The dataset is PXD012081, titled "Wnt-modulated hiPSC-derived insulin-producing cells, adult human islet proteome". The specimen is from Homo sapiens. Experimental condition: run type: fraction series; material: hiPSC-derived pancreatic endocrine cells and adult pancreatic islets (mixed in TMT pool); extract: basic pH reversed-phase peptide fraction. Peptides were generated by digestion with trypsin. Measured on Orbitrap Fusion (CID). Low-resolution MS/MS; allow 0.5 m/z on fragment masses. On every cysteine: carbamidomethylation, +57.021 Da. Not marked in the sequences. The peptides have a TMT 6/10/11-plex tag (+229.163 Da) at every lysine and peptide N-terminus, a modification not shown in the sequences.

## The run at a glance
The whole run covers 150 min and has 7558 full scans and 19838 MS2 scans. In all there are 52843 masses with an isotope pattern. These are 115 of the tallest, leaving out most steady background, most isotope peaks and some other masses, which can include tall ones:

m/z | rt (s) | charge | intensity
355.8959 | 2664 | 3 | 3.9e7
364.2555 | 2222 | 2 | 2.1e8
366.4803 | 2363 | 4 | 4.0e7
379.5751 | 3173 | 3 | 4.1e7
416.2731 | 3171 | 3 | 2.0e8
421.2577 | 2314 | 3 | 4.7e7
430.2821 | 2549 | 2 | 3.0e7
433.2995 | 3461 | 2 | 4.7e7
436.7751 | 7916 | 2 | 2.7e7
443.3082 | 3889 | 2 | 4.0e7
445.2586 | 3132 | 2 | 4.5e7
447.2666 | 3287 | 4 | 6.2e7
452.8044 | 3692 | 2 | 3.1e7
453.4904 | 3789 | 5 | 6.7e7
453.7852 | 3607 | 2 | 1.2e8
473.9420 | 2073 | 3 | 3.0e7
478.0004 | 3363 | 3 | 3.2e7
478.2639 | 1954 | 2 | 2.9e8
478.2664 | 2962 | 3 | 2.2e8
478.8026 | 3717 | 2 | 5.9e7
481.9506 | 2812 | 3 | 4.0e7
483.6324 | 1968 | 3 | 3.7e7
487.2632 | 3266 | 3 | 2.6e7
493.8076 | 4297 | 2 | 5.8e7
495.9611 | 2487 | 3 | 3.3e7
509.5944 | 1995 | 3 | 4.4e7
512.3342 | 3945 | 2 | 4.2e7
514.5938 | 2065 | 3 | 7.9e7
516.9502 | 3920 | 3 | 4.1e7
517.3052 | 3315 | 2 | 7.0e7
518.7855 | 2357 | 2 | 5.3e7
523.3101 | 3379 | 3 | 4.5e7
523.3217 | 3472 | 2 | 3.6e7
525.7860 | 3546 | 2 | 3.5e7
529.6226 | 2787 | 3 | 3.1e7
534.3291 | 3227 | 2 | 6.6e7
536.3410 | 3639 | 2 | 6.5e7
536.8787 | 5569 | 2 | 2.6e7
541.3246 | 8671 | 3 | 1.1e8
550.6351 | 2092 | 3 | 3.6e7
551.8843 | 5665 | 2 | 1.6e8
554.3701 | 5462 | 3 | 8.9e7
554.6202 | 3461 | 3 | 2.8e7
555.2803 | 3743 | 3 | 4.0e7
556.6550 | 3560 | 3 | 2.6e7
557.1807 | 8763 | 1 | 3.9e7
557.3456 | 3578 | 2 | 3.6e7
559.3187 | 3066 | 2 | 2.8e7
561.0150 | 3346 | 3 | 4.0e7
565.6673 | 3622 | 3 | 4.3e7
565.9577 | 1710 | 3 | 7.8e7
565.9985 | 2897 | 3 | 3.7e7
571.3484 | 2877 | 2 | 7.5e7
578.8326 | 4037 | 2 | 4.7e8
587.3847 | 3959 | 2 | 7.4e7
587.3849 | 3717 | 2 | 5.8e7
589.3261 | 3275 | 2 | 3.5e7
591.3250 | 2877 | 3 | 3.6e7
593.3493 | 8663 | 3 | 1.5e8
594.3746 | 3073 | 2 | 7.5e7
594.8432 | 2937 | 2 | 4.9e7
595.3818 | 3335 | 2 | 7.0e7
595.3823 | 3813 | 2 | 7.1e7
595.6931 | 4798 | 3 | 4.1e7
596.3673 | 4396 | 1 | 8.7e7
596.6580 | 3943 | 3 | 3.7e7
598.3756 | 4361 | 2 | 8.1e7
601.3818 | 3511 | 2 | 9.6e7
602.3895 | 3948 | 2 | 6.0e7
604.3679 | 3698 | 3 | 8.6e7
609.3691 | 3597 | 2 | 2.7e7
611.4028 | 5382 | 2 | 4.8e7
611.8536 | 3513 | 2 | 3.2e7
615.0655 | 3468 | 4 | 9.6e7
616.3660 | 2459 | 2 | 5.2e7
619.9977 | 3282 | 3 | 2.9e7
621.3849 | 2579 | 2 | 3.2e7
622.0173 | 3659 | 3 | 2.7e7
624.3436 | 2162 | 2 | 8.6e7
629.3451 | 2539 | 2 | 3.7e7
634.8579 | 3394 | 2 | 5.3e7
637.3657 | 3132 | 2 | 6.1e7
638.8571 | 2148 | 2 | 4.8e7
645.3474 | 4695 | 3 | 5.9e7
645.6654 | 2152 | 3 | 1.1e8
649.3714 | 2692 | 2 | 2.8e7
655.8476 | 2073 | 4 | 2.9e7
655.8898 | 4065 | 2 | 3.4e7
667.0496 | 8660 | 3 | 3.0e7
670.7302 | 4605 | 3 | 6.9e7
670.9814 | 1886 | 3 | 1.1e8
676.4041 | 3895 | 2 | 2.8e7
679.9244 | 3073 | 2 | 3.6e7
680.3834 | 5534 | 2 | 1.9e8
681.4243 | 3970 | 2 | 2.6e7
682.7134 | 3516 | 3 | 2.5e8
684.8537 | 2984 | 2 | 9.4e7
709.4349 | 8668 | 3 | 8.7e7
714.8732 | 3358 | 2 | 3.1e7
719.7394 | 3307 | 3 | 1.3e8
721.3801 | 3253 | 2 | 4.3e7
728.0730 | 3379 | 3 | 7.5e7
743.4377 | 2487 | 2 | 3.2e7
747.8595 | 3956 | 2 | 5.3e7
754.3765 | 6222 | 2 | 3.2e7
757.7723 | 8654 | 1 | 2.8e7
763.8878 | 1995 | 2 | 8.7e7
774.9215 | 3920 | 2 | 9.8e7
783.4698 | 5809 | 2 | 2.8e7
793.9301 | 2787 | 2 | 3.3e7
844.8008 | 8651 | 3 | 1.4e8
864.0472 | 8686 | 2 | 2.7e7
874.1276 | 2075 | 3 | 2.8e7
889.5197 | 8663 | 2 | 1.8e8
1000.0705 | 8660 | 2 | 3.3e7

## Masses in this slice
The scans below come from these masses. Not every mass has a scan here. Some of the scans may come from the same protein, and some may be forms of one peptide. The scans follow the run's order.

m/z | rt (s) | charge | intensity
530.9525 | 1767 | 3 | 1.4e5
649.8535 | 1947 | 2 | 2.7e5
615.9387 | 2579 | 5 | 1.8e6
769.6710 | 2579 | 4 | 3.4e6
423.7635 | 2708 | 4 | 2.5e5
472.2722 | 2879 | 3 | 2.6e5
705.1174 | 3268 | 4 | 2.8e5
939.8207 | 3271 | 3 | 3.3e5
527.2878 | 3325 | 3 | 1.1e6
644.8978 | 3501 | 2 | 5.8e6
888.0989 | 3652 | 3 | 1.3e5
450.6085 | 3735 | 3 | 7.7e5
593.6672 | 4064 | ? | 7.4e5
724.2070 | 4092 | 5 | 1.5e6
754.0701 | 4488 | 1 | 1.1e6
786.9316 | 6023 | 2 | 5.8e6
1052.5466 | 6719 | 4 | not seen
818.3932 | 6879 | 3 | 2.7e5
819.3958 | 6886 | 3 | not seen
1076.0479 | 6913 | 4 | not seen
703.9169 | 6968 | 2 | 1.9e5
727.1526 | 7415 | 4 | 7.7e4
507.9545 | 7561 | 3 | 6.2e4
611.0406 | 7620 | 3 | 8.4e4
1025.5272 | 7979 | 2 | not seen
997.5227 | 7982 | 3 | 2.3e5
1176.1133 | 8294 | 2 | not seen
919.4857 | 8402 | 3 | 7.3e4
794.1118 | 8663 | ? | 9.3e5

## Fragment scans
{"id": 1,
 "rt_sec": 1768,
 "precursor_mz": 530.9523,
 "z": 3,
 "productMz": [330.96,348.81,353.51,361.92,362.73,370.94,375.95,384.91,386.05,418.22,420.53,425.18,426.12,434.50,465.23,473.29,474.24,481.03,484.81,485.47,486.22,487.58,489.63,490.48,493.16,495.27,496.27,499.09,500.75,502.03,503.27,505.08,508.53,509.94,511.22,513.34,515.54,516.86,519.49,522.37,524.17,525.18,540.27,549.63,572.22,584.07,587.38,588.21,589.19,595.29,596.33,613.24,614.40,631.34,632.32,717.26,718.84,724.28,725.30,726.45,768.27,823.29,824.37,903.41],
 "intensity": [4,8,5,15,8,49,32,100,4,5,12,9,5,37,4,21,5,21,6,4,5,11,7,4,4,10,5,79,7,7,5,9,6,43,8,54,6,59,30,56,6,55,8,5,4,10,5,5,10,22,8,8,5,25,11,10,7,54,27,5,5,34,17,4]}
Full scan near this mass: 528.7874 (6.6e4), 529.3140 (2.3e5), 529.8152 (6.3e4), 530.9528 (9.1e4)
Identified fragments:
b_5^2	384.91
y_3	425.18
b_6^2	434.50
y_8^2	481.03
b_7^2	499.09
y_4	524.17
precursor-18^3	525.18
b_9^2	584.07
y_5	595.29
y_5 isotope	596.33
b_4-18	613.24
b_4	631.34
b_4 isotope	632.32
y_6	724.28
y_6 isotope	725.30
b_5	768.27
y_7	823.29
y_7 isotope	824.37
Best hit: ATQTHVEAVYSR
Reliability: very high
Protein: HEAT repeat-containing protein 5B (HEATR5B, Q9P2D3)

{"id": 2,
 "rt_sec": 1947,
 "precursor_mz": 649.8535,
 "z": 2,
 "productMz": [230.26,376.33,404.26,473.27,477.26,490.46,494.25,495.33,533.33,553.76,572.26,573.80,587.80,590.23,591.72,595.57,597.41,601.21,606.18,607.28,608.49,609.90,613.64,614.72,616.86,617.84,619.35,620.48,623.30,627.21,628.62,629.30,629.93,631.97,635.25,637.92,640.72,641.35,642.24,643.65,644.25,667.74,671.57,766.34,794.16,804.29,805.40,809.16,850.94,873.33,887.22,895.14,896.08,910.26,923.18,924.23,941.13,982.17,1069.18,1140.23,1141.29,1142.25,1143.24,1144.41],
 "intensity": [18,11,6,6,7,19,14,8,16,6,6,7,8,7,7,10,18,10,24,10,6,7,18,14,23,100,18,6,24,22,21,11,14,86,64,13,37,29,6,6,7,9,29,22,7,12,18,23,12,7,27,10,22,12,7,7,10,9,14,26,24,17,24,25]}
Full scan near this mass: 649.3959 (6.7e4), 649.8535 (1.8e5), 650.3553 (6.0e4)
Identified fragments:
y_1	376.33
b_2	404.26
y_2-17	473.27
y_2	490.46
b_3	533.33
y_3	619.35
y_3 isotope	620.48
precursor-18^2	640.72
y_4	766.34
b_5	809.16
b_6	923.18
Best hit: SSEFENK
Reliability: high
Protein: Serine-protein kinase ATM (ATM, Q13315)

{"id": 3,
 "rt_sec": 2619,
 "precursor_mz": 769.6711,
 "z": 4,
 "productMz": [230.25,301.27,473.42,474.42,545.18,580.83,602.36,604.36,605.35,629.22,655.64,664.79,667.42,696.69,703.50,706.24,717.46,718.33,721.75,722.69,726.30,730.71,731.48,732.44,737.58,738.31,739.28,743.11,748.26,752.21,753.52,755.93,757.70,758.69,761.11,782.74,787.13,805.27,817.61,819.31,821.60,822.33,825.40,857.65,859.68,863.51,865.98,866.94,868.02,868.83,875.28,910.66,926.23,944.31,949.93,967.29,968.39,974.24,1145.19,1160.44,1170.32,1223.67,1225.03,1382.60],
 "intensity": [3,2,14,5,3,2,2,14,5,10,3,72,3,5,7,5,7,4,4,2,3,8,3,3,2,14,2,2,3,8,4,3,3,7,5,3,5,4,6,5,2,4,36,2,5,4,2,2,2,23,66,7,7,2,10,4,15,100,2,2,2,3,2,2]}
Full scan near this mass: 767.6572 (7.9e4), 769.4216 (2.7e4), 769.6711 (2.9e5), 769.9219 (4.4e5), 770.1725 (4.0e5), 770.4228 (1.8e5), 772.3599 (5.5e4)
Identified fragments:
b_1	301.27
y_2	473.42
y_2 isotope	474.42
y_3	602.36
b_4	604.36
b_4 isotope	605.35
y_7^2	629.22
y_8^2	664.79
b_10^2	717.46
b_6	805.27
b_12^2	817.61
b_19^3	868.83
b_13^2	875.28
b_14^2	910.66
b_15-18^2	949.93
Best hit: ASTDNSPSSKAEDAPAKEEPK
Reliability: very high
Protein: Neuromodulin (GAP43, P17677)

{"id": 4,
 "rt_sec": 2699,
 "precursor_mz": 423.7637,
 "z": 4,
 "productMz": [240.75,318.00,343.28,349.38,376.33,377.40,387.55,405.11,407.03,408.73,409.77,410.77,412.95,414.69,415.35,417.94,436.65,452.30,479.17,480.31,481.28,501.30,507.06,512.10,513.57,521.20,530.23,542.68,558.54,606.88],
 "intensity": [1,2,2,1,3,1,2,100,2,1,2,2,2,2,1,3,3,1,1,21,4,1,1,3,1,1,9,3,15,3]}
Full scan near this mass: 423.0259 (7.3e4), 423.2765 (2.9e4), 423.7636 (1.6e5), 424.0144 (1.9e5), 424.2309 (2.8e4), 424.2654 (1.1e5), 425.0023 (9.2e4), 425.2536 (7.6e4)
Identified fragments:
b_1	343.28
y_5^2	387.55
y_10^3	405.11
y_6^2	436.65
b_2	480.31
b_2 isotope	481.28
y_8^2	530.23
y_9^2	558.54
y_10^2	606.88
Best hit: IHPGGEVAAVKR
Reliability: very high
Protein: Major facilitator superfamily domain-containing protein 10 (MFSD10, Q14728)

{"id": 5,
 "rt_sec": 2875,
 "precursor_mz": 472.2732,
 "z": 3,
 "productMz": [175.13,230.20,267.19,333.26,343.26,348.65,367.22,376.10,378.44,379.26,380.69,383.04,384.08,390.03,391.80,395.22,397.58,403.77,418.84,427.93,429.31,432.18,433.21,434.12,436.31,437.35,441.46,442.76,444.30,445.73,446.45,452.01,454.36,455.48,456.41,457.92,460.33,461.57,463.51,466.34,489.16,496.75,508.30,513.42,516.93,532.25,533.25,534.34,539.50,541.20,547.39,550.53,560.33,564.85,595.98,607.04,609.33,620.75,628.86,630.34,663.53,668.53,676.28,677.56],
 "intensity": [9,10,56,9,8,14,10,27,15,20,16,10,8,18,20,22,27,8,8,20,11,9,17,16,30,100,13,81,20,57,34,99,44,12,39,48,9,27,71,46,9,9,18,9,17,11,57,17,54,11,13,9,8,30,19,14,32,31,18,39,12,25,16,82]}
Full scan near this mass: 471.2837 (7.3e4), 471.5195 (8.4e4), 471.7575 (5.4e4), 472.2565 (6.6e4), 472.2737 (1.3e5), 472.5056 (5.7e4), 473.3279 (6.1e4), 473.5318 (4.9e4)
Identified fragments:
y_1	175.13
y_3	395.22
b_5^2	403.77
b_6^2	454.36
precursor-18^3	466.34
y_4	508.30
b_8^2	539.50
y_5	609.33
b_9^2	620.75
Best hit: RSGYITIGYR
Reliability: high
Protein: BTB/POZ domain-containing protein KCTD12 (KCTD12, Q96CX2)

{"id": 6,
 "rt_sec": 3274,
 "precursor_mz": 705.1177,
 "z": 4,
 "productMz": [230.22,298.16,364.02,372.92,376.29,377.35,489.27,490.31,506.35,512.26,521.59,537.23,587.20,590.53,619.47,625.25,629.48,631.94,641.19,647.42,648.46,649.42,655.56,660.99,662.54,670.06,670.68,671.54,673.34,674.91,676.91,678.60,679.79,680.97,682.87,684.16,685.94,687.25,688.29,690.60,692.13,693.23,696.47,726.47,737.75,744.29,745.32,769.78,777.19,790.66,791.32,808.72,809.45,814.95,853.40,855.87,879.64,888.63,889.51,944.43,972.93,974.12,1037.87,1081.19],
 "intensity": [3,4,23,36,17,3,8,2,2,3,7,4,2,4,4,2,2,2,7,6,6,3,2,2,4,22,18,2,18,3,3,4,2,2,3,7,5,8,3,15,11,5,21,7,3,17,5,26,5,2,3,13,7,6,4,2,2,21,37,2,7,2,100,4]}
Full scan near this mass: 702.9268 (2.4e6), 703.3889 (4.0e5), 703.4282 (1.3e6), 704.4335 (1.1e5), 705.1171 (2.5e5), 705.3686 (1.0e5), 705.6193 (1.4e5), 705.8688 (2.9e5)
Identified fragments:
y_5^2	372.92
y_1	376.29
y_1 isotope	377.35
y_2	489.27
y_2 isotope	490.31
y_4	647.42
y_5-18	726.47
y_5	744.29
y_5 isotope	745.32
b_13^2	769.78
b_14-18^2	808.72
b_15^2	853.40
b_16^2	888.63
y_7	944.43
b_18^2	972.93
b_19^2	1037.87
Best hit: TGSQEGTSMEGSRPAAPAEPGTLK
Reliability: very high
Protein: Protein HID1 (HID1, Q8IV36)

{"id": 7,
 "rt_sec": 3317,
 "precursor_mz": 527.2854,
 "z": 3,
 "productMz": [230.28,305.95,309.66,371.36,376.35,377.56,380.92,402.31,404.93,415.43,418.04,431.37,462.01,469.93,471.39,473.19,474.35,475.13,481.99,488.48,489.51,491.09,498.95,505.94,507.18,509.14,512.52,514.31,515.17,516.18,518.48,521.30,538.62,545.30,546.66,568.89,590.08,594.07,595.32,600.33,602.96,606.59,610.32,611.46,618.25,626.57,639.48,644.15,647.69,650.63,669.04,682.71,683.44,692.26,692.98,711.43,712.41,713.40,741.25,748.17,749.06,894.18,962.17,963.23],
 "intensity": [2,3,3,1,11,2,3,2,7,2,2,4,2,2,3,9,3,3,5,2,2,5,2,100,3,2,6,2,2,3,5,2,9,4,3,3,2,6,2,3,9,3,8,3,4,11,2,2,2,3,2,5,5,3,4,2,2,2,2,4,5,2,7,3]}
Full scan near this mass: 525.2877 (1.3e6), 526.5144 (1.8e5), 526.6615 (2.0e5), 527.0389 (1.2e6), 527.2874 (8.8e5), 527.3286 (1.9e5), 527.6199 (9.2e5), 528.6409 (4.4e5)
Identified fragments:
y_1	376.35
b_3	471.39
b_7-18^2 or b_7-17^2	473.19
b_8^2	538.62
b_9^2 or y_8-18^2	602.96
y_3	618.25
Best hit: AGLECSDIEK
Reliability: high
Protein: Kalirin (KALRN, O60229)

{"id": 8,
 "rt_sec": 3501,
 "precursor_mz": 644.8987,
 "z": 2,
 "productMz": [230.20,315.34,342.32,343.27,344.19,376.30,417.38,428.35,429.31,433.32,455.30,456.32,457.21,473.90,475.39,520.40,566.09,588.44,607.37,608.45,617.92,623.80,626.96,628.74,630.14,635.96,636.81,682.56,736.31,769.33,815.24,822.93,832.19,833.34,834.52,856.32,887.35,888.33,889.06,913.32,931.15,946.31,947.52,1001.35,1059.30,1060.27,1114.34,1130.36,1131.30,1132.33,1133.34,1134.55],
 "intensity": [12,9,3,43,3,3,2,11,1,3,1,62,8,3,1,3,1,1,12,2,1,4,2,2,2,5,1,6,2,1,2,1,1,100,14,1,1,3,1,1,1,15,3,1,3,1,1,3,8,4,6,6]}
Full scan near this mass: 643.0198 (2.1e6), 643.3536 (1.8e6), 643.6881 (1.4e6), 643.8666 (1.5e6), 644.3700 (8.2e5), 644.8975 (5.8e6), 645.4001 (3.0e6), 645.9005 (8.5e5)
Identified fragments:
a_1	315.34
b_1	343.27
y_1	376.30
a_2	428.35
y_2	433.32
b_2	456.32
b_2 isotope	457.21
y_7^2	473.90
y_3	520.40
y_4	607.37
y_4 isotope	608.45
precursor-18^2	635.96
b_4	682.56
y_5	736.31
y_6	833.34
y_6 isotope	834.52
Best hit: LIPESSGK
Reliability: very high
Protein: Nuclear pore complex protein Nup133 (NUP133, Q8WUM0)

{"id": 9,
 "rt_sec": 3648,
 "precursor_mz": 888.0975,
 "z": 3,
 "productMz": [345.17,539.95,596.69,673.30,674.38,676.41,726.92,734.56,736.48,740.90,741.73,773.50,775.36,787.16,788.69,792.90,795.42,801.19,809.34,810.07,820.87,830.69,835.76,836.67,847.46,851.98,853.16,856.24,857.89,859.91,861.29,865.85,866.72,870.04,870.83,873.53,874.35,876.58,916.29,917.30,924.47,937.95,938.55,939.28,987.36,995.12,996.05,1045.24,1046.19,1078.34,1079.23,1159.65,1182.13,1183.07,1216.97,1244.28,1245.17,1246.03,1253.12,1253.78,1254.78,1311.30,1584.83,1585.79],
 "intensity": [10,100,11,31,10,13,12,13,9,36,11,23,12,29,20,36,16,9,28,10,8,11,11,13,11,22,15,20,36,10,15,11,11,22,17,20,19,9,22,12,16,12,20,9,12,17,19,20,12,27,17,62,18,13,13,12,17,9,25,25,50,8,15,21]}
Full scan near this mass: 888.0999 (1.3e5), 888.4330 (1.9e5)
Identified fragments:
b_1	345.17
b_10^3 or b_6^2	539.95
y_5	673.30
y_5 isotope	674.38
b_8^2	676.41
y_11^2	736.48
b_9^2	740.90
y_17^3	773.50
y_6	787.16
y_12^2	792.90
b_10^2	809.34
y_7	916.29
y_7 isotope	917.30
b_12^2	938.55
y_8	1045.24
y_8 isotope	1046.19
b_6	1078.34
b_6 isotope	1079.23
y_17^2	1159.65
b_17^2	1244.28
y_10	1311.30
Best hit: DGFKGDLCEHEENPCQLR
Reliability: very high
Protein: Basement membrane-specific heparan sulfate proteoglycan core protein (HSPG2, P98160)

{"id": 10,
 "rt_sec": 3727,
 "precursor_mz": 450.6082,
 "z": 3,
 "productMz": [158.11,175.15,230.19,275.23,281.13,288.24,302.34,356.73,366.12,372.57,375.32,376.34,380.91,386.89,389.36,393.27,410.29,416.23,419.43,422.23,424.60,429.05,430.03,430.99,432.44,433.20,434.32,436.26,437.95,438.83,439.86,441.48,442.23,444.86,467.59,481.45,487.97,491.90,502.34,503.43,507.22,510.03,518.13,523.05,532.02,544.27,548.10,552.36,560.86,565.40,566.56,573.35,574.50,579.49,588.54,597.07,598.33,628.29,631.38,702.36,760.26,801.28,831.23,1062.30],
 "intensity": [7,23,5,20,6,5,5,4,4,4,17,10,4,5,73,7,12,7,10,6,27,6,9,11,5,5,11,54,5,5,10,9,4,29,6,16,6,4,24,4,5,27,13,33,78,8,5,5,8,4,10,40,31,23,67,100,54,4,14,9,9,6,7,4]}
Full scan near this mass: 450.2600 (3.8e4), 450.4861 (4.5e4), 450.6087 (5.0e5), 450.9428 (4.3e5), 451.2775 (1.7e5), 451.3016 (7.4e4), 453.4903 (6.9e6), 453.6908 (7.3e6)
Identified fragments:
y_1-17	158.11
y_1	175.15
b_2^2	275.23
y_2	288.24
y_3 or b_4^2	389.36
b_1	393.27
b_5^2	424.60
precursor-18^3	444.86
b_6^2	481.45
y_4	502.34
y_4 isotope	503.43
b_7-18^2	523.05
b_7^2	532.02
y_5	573.35
b_8-18^2	579.49
b_8^2	588.54
b_3-17	631.38
y_6	702.36
Best hit: YRVEALTLR
Reliability: very high
Protein: GPI-anchor transamidase component GPAA1 (GPAA1, O43292)

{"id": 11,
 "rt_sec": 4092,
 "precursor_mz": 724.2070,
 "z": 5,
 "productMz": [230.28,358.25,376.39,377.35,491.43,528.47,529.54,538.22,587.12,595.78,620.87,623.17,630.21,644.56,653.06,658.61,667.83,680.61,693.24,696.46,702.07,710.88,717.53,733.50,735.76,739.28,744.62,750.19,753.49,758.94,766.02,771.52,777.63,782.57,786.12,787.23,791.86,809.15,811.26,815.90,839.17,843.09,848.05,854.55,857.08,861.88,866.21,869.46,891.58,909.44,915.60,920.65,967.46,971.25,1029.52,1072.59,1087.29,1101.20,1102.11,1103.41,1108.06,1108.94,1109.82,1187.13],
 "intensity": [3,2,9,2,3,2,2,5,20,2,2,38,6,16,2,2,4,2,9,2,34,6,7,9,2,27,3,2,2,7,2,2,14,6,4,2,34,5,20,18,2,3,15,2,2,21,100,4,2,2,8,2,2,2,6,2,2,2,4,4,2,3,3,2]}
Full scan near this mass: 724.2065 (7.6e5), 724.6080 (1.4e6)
Identified fragments:
y_1	376.39
y_1 isotope	377.35
y_2	491.43
b_6^2	587.12
y_7^2	623.17
b_7^2	644.56
y_8^2	680.61
b_8^2	702.07
y_4	717.53
y_13-18^3 or y_13-17^3	733.50
y_13^3	739.28
y_9^2	744.62
y_14^3	777.63
b_14^3	791.86
y_10^2	809.15
b_15^3	811.26
y_15^3	815.90
a_4	915.60
b_14^2	1187.13
Best hit: QVEKNDDDQKIEQDGIKPEDK
Reliability: very high
Protein: Neuromodulin (GAP43, P17677)

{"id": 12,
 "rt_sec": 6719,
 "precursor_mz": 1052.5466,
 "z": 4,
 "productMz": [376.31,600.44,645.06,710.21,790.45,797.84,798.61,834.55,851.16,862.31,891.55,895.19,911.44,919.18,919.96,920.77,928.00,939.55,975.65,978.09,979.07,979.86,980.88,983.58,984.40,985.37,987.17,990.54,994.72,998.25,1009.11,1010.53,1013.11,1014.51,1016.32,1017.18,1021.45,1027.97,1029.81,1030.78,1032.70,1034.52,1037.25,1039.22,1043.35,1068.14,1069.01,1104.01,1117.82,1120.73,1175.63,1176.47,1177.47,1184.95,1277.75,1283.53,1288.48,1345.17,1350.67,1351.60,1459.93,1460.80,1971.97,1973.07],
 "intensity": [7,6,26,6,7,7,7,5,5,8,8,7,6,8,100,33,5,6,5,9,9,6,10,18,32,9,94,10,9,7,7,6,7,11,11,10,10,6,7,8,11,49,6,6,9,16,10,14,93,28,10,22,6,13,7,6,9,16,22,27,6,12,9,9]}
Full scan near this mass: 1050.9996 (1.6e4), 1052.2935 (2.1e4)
Identified fragments:
y_1	376.31
y_7^2	645.06
b_10^2	797.84
b_5	851.16
b_11^2	862.31
y_4	891.55
b_12^2	919.96
b_13^2	984.40
y_14^2	987.17
y_21^3	990.54
y_22^3	1014.51
b_14^2	1032.70
b_15^2	1068.14
b_16^2	1117.82
y_17^2	1120.73
y_18-18^2	1175.63
y_18^2	1184.95
y_29^3	1283.53
y_7	1288.48
b_23^2	1459.93
y_9	1460.80
Best hit: EAEYEESVAKEDQPAVPGETQGDSYFTGKK as its M+1 isotope
Reliability: very high
Protein: WD repeat-containing protein 3 (WDR3, Q9UNX4)

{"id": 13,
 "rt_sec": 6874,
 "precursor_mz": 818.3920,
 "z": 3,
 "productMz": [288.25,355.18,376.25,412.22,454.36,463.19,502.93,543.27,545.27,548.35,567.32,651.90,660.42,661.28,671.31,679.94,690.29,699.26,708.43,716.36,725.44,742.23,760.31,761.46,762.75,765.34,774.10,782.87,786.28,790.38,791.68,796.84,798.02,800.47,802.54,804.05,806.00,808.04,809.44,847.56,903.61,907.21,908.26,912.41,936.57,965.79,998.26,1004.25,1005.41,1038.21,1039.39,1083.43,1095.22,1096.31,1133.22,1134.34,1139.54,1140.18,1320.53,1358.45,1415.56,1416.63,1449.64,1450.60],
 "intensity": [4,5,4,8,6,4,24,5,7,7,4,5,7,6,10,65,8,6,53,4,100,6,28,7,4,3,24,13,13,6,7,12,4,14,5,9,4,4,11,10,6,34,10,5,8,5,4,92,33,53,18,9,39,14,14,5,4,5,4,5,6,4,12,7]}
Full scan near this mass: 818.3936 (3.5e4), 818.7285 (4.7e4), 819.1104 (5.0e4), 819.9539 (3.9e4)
Identified fragments:
y_9^2	502.93
y_5	545.27
y_10^2	567.32
y_12-17^2 or y_12-18^2	671.31
y_12^2	679.94
y_13^2	708.43
b_11^2	725.44
b_5-18	742.23
b_5	760.31
b_5 isotope	761.46
y_14^2 or b_12^2	774.10
y_15^2	847.56
y_8 or b_6	907.21
b_16^2	998.26
y_9	1004.25
y_9 isotope	1005.41
b_7	1038.21
b_7 isotope	1039.39
b_18^2	1083.43
b_8	1095.22
b_8 isotope	1096.31
y_10	1133.22
y_10 isotope	1134.34
b_10	1320.53
y_12	1358.45
y_13	1415.56
y_13 isotope	1416.63
b_11	1449.64
b_11 isotope	1450.60
Best hit: SQESVFMGPQEPSCDSGILR
Reliability: very high
Protein: Transmembrane protein 236 (TMEM236, Q5W0B7)

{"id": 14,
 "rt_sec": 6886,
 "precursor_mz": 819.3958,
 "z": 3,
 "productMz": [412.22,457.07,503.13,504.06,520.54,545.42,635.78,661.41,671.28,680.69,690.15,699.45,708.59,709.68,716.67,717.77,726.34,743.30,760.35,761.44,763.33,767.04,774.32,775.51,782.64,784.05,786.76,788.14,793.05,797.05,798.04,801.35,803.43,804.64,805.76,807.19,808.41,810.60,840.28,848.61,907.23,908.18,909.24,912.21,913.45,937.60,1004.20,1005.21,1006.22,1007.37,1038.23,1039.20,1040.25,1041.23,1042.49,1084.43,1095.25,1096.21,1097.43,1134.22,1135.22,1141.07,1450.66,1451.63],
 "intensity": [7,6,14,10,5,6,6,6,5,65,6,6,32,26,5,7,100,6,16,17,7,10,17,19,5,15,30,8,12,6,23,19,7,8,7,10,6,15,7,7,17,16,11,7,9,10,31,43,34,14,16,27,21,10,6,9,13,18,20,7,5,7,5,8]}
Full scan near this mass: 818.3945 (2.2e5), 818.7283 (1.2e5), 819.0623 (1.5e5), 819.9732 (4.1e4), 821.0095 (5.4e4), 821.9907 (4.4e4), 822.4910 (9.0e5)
Identified fragments:
y_13^2	708.59
b_5-17	743.30
b_5	760.35
b_12^2 or y_14^2	774.32
y_8 or b_6	907.23
y_9	1004.20
y_18^2	1005.21
b_7	1038.23
b_8	1095.25
Best hit: SQESVFMGPQEPSCDSGILR as its M+3 isotope
Reliability: low
Also possible: SQESVFMGPQ[Deamidated]EPSCDSGILR as its M+2 isotope [very low]; SQ[Deamidated]ESVFMGPQEPSCDSGILR as its M+2 isotope [very low]
Deamidation and a 13C precursor both add about 1 Da.
Protein: Transmembrane protein 236 (TMEM236, Q5W0B7), if the peptide is right

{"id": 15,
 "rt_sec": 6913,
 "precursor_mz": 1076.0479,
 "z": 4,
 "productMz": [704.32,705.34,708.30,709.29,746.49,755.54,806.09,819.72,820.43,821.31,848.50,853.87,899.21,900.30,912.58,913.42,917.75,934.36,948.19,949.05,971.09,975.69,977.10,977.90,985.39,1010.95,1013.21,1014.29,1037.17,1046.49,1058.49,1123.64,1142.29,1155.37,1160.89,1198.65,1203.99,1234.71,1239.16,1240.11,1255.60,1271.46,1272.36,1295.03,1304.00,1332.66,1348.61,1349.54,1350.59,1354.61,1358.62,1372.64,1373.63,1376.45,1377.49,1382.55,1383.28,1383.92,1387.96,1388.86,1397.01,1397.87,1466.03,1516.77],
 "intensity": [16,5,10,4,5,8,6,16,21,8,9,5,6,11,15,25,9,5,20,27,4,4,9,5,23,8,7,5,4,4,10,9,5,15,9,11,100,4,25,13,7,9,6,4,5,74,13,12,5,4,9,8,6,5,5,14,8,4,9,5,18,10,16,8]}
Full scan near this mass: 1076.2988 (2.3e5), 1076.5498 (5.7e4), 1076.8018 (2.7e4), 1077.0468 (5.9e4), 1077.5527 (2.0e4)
Identified fragments:
b_5	704.32
b_5 isotope	705.34
y_5	708.30
y_5 isotope	709.29
b_13^2	819.72
b_14^2	848.50
b_7	900.30
y_7	934.36
b_23^3 or a_8	985.39
y_24^3	1010.95
b_20-18^2 or b_28^3	1160.89
b_29^3	1198.65
y_18^2	1203.99
y_19^2	1239.16
b_10	1271.46
b_10 isotope	1272.36
y_21^2	1332.66
y_11	1348.61
y_11 isotope	1349.54
b_11-18	1354.61
b_11	1372.64
b_11 isotope	1373.63
y_22^2	1397.01
b_24-18^2	1516.77
Best hit: SSSVNPVLEETHEGEAPGCEEQKPTSEILSTSGK
Reliability: very high
Protein: Thiamine transporter 2 (SLC19A3, Q9BZV2)

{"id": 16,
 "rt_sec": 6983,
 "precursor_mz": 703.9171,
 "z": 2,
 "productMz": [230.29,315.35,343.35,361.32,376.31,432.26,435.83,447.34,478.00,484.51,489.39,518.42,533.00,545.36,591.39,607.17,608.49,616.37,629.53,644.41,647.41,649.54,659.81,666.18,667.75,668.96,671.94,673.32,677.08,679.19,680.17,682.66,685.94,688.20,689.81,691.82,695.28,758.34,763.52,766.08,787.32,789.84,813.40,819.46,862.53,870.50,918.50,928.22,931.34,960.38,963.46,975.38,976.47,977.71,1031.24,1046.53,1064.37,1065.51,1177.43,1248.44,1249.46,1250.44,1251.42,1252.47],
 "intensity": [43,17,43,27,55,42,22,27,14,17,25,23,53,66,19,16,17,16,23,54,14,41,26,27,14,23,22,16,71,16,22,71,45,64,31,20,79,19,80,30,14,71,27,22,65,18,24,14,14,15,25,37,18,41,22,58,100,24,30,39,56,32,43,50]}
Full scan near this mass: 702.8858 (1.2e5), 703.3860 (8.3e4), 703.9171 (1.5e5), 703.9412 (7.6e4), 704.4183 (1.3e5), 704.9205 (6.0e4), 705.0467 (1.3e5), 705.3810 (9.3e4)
Identified fragments:
b_1	361.32
y_1	376.31
b_2	432.26
y_2	489.39
b_3	545.36
b_4	644.41
y_3	649.54
precursor-18^2	695.28
b_5	758.34
y_4	763.52
y_5	862.53
b_6	918.50
y_7	1046.53
Best hit: MALVNCLK
Reliability: very high
Protein: Serine-protein kinase ATM (ATM, Q13315)

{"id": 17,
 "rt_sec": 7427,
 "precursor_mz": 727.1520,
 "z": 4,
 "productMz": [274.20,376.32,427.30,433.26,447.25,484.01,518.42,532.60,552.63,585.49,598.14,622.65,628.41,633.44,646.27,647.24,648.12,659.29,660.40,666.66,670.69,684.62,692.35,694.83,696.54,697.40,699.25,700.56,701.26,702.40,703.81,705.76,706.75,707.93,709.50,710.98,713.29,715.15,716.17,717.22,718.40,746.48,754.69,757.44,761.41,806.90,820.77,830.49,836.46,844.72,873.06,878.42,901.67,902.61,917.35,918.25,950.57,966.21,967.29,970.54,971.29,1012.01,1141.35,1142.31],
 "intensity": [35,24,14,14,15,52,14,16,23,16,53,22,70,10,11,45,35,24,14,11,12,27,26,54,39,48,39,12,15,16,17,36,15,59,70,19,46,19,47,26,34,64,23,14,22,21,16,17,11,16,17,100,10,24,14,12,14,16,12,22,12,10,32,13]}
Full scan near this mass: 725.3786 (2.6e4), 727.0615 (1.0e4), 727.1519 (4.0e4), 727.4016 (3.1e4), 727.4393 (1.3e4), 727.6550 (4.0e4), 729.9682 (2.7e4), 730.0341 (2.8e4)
Identified fragments:
y_2	274.20
b_7^2	484.01
y_4	518.42
b_9^2	598.14
y_10^2	707.93
b_12^2 or y_18^3	746.48
y_11^2	757.44
y_12^2	806.90
b_14^2	844.72
b_20^3	878.42
y_15^2	970.54
Best hit: RPEGPAEPMVVVPVDVEKEDVR
Reliability: very high
Protein: Protein-tyrosine kinase 2-beta (PTK2B, Q14289)

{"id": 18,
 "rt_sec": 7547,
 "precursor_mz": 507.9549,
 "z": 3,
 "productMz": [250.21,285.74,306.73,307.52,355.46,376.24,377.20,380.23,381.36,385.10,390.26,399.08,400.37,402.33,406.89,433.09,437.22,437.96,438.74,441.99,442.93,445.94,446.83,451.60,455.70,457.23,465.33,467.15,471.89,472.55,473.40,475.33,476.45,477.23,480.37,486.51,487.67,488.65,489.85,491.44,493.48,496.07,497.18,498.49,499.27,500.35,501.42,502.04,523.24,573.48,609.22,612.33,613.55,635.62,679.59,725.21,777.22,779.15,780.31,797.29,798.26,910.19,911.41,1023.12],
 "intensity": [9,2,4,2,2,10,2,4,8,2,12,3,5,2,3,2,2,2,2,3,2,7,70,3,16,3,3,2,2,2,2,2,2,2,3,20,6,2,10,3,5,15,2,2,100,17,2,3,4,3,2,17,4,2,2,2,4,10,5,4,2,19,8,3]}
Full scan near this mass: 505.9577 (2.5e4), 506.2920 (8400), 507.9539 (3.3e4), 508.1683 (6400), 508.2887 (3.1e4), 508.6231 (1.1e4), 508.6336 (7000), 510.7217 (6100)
Identified fragments:
y_4^2	250.21
y_5^2	306.73
b_5-18^2	390.26
b_5^2	399.08
y_7^2	406.89
b_6-18^2	446.83
b_6^2	455.70
y_8^2	457.23
y_4	499.27
y_4 isotope	500.35
y_5	612.33
b_5-18	779.15
b_5-18 isotope	780.31
b_5	797.29
b_5 isotope	798.26
b_6	910.19
Best hit: SEYTSLIPNLR
Reliability: very high
Protein: Low-density lipoprotein receptor (LDLR, P01130)

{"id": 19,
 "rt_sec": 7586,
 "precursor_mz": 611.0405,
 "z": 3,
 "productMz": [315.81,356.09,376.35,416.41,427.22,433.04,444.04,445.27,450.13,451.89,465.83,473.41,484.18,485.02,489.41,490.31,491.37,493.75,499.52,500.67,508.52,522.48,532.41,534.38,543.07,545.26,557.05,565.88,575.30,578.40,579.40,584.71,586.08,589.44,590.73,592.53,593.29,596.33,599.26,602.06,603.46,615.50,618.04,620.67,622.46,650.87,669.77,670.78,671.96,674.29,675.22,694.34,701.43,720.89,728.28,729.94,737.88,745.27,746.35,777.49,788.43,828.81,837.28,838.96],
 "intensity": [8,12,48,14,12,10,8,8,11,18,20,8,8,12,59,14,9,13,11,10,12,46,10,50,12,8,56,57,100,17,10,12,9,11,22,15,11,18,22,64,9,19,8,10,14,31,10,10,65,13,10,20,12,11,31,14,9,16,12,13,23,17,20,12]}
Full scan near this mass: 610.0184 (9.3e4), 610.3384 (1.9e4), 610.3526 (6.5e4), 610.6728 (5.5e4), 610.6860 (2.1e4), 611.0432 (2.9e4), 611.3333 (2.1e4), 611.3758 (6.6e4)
Identified fragments:
b_3^2	315.81
y_1	376.35
b_5^2	416.41
b_6^2	465.83
y_2	489.41
y_2 isotope	490.31
b_7^2	522.48
b_8^2	565.88
b_9^2	615.50
b_10^2	671.96
y_4	701.43
b_11^2	728.28
y_5	788.43
Best hit: ERDSNVLSVIIK
Reliability: very high
Protein: Translation initiation factor IF-2, mitochondrial (MTIF2, P46199)

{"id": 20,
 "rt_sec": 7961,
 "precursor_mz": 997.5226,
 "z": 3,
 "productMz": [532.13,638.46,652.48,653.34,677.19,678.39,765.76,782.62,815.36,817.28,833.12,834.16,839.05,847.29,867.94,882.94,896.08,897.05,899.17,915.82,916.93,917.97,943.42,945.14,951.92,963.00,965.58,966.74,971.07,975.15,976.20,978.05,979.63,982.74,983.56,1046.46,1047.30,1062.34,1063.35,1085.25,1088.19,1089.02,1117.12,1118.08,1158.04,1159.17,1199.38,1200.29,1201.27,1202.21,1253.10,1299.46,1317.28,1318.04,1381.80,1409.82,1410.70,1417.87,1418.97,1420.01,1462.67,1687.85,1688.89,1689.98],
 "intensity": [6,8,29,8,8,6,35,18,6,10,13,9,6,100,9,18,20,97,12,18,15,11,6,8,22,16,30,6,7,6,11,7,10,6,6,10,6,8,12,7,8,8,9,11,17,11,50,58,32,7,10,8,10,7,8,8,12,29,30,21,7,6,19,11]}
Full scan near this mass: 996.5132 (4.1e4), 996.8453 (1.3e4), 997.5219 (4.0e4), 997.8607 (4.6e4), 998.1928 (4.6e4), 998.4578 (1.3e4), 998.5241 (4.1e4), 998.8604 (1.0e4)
Identified fragments:
b_7^2	652.48
b_9^2	765.76
y_9	815.36
b_5	817.28
b_10^2	847.29
b_12^2	945.14
y_12	1199.38
y_16	1687.85
Best hit: EESLEKEPEYVPWTATSGPGGIR
Reliability: high
Protein: Nuclear pore complex protein Nup133 (NUP133, Q8WUM0)

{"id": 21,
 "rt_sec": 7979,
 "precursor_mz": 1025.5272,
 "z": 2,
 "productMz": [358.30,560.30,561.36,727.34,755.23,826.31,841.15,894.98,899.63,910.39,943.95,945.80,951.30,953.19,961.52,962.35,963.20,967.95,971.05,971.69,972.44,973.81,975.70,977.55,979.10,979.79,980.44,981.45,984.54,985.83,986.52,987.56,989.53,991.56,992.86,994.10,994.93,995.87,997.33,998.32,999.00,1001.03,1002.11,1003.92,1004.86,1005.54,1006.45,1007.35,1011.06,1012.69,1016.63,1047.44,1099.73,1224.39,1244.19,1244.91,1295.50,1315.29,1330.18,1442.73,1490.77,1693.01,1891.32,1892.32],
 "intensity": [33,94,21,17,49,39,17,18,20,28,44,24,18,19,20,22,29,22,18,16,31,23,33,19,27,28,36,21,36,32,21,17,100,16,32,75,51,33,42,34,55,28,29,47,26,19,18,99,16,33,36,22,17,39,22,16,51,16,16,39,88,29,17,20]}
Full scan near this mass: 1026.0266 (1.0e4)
Identified fragments:
b_1	358.30
y_5	560.30
y_5 isotope	561.36
a_4	727.34
b_4	755.23
b_5	826.31
y_8	951.30
a_7	984.54
b_7	1012.69
precursor-18^2	1016.63
b_8	1099.73
y_11	1224.39
y_12	1295.50
y_13	1442.73
b_11	1490.77
y_15	1693.01
Best hit: QSYFASVSYLDTQVGR
Reliability: high
Protein: Iduronate 2-sulfatase (IDS, P22304)

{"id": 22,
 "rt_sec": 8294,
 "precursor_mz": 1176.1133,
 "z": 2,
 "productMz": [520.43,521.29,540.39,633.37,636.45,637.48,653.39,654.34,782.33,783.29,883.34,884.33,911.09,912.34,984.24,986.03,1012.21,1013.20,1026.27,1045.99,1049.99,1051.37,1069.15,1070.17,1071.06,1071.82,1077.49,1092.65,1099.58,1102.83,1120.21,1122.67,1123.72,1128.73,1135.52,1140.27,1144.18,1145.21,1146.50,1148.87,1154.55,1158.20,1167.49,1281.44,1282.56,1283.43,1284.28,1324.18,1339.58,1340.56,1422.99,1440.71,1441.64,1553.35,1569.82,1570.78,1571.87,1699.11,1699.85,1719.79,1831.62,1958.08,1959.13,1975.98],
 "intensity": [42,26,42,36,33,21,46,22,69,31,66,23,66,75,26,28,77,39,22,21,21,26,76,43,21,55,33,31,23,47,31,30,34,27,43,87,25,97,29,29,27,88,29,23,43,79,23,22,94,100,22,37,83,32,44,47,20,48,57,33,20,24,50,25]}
Identified fragments:
y_3	520.43
b_2	540.39
y_4	633.37
b_3	653.39
b_3 isotope	654.34
b_4	782.33
b_4 isotope	783.29
y_6	883.34
y_6 isotope	884.33
y_7 or a_6	984.24
b_6	1012.21
b_6 isotope	1013.20
b_7-18	1051.37
y_10	1282.56
y_11	1339.58
y_12	1440.71
y_13	1569.82
y_13 isotope	1570.78
b_14	1831.62
y_16	1959.13
b_16	1975.98
Best hit: YFLEETGPNSTSYLGSK
Reliability: very high
Protein: Malonyl-CoA decarboxylase, mitochondrial (MLYCD, O95822)

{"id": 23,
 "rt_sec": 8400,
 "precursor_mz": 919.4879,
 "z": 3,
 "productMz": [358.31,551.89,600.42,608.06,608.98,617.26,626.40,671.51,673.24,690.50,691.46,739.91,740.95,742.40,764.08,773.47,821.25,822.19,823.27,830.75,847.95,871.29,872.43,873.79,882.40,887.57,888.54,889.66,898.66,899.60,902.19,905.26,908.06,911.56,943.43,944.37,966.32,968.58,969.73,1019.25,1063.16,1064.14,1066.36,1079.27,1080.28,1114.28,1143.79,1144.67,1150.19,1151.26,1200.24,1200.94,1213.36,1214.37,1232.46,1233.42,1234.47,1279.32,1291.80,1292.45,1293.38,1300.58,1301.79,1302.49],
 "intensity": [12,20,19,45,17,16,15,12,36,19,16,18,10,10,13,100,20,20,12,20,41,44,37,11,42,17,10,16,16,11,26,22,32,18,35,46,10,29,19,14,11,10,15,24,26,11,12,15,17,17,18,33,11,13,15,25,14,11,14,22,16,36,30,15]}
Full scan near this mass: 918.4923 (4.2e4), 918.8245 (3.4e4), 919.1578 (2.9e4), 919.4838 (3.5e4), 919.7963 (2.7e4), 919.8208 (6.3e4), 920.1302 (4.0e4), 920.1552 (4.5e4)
Identified fragments:
b_1	358.31
b_3	600.42
y_5	626.40
b_4	671.51
y_12^2	673.24
b_5	742.40
y_15^2	830.75
b_6	871.29
b_14^2	887.57
y_17^2	943.43
b_7	968.58
b_7 isotope	969.73
b_18^2	1066.36
y_20^2	1079.27
y_21^2	1143.79
y_22^2	1200.24
b_22^2	1291.80
Best hit: QLEAAEPEDAELTFGSGRPQLLR
Reliability: very high
Protein: KN motif and ankyrin repeat domain-containing protein 4 (KANK4, Q5T7N3)

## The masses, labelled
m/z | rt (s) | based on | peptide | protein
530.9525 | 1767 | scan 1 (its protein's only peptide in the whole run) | ATQTHVEAVYSR | HEATR5B (rests on one peptide)
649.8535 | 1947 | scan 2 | SSEFENK | ATM
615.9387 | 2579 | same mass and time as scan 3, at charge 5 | ASTDNSPSSKAEDAPAKEEPK | GAP43
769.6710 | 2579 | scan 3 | ASTDNSPSSKAEDAPAKEEPK | GAP43
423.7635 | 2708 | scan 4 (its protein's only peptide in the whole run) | IHPGGEVAAVKR | MFSD10 (rests on one peptide)
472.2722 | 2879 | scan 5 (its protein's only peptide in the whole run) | RSGYITIGYR | KCTD12 (rests on one peptide)
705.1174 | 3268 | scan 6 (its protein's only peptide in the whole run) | TGSQEGTSMEGSRPAAPAEPGTLK | HID1 (rests on one peptide)
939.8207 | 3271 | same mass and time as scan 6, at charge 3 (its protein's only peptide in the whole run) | TGSQEGTSMEGSRPAAPAEPGTLK | HID1 (rests on one peptide)
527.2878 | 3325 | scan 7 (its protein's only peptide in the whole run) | AGLECSDIEK | KALRN (rests on one peptide)
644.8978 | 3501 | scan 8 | LIPESSGK | NUP133
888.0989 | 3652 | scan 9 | DGFKGDLCEHEENPCQLR | HSPG2
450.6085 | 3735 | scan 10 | YRVEALTLR | GPAA1
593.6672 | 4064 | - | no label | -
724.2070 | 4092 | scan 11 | QVEKNDDDQKIEQDGIKPEDK | GAP43
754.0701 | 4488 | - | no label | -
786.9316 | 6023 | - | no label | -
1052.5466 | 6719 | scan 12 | EAEYEESVAKEDQPAVPGETQGDSYFTGKK as its M+1 isotope | WDR3
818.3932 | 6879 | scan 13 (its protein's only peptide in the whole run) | SQESVFMGPQEPSCDSGILR | TMEM236 (rests on one peptide)
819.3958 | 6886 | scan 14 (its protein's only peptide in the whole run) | SQESVFMGPQEPSCDSGILR as its M+3 isotope (only a guess) | TMEM236, if the peptide is right (rests on one peptide)
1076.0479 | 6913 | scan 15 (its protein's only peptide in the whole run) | SSSVNPVLEETHEGEAPGCEEQKPTSEILSTSGK | SLC19A3 (rests on one peptide)
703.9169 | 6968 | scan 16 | MALVNCLK | ATM
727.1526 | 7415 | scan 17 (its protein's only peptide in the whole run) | RPEGPAEPMVVVPVDVEKEDVR | PTK2B (rests on one peptide)
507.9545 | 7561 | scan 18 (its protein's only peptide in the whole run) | SEYTSLIPNLR | LDLR (rests on one peptide)
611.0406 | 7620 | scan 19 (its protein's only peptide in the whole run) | ERDSNVLSVIIK | MTIF2 (rests on one peptide)
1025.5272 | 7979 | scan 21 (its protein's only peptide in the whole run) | QSYFASVSYLDTQVGR | IDS (rests on one peptide)
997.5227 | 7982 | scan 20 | EESLEKEPEYVPWTATSGPGGIR | NUP133
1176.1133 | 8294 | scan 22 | YFLEETGPNSTSYLGSK | MLYCD
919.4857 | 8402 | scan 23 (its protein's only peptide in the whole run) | QLEAAEPEDAELTFGSGRPQLLR | KANK4 (rests on one peptide)
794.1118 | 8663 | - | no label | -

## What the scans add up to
- Scans 2 and 16: 2 peptides of Serine-protein kinase ATM (ATM, Q13315). These scans cover residues 1040-1047 and 2407-2413 of its 3056 residues.
- Scans 3 and 11: 2 peptides of Neuromodulin (GAP43, P17677). These scans cover residues 10-30 and 146-166 of its 238 residues.
- Scans 8 and 20: 2 peptides of Nuclear pore complex protein Nup133 (NUP133, Q8WUM0). These scans cover residues 232-239 and 753-775 of its 1156 residues.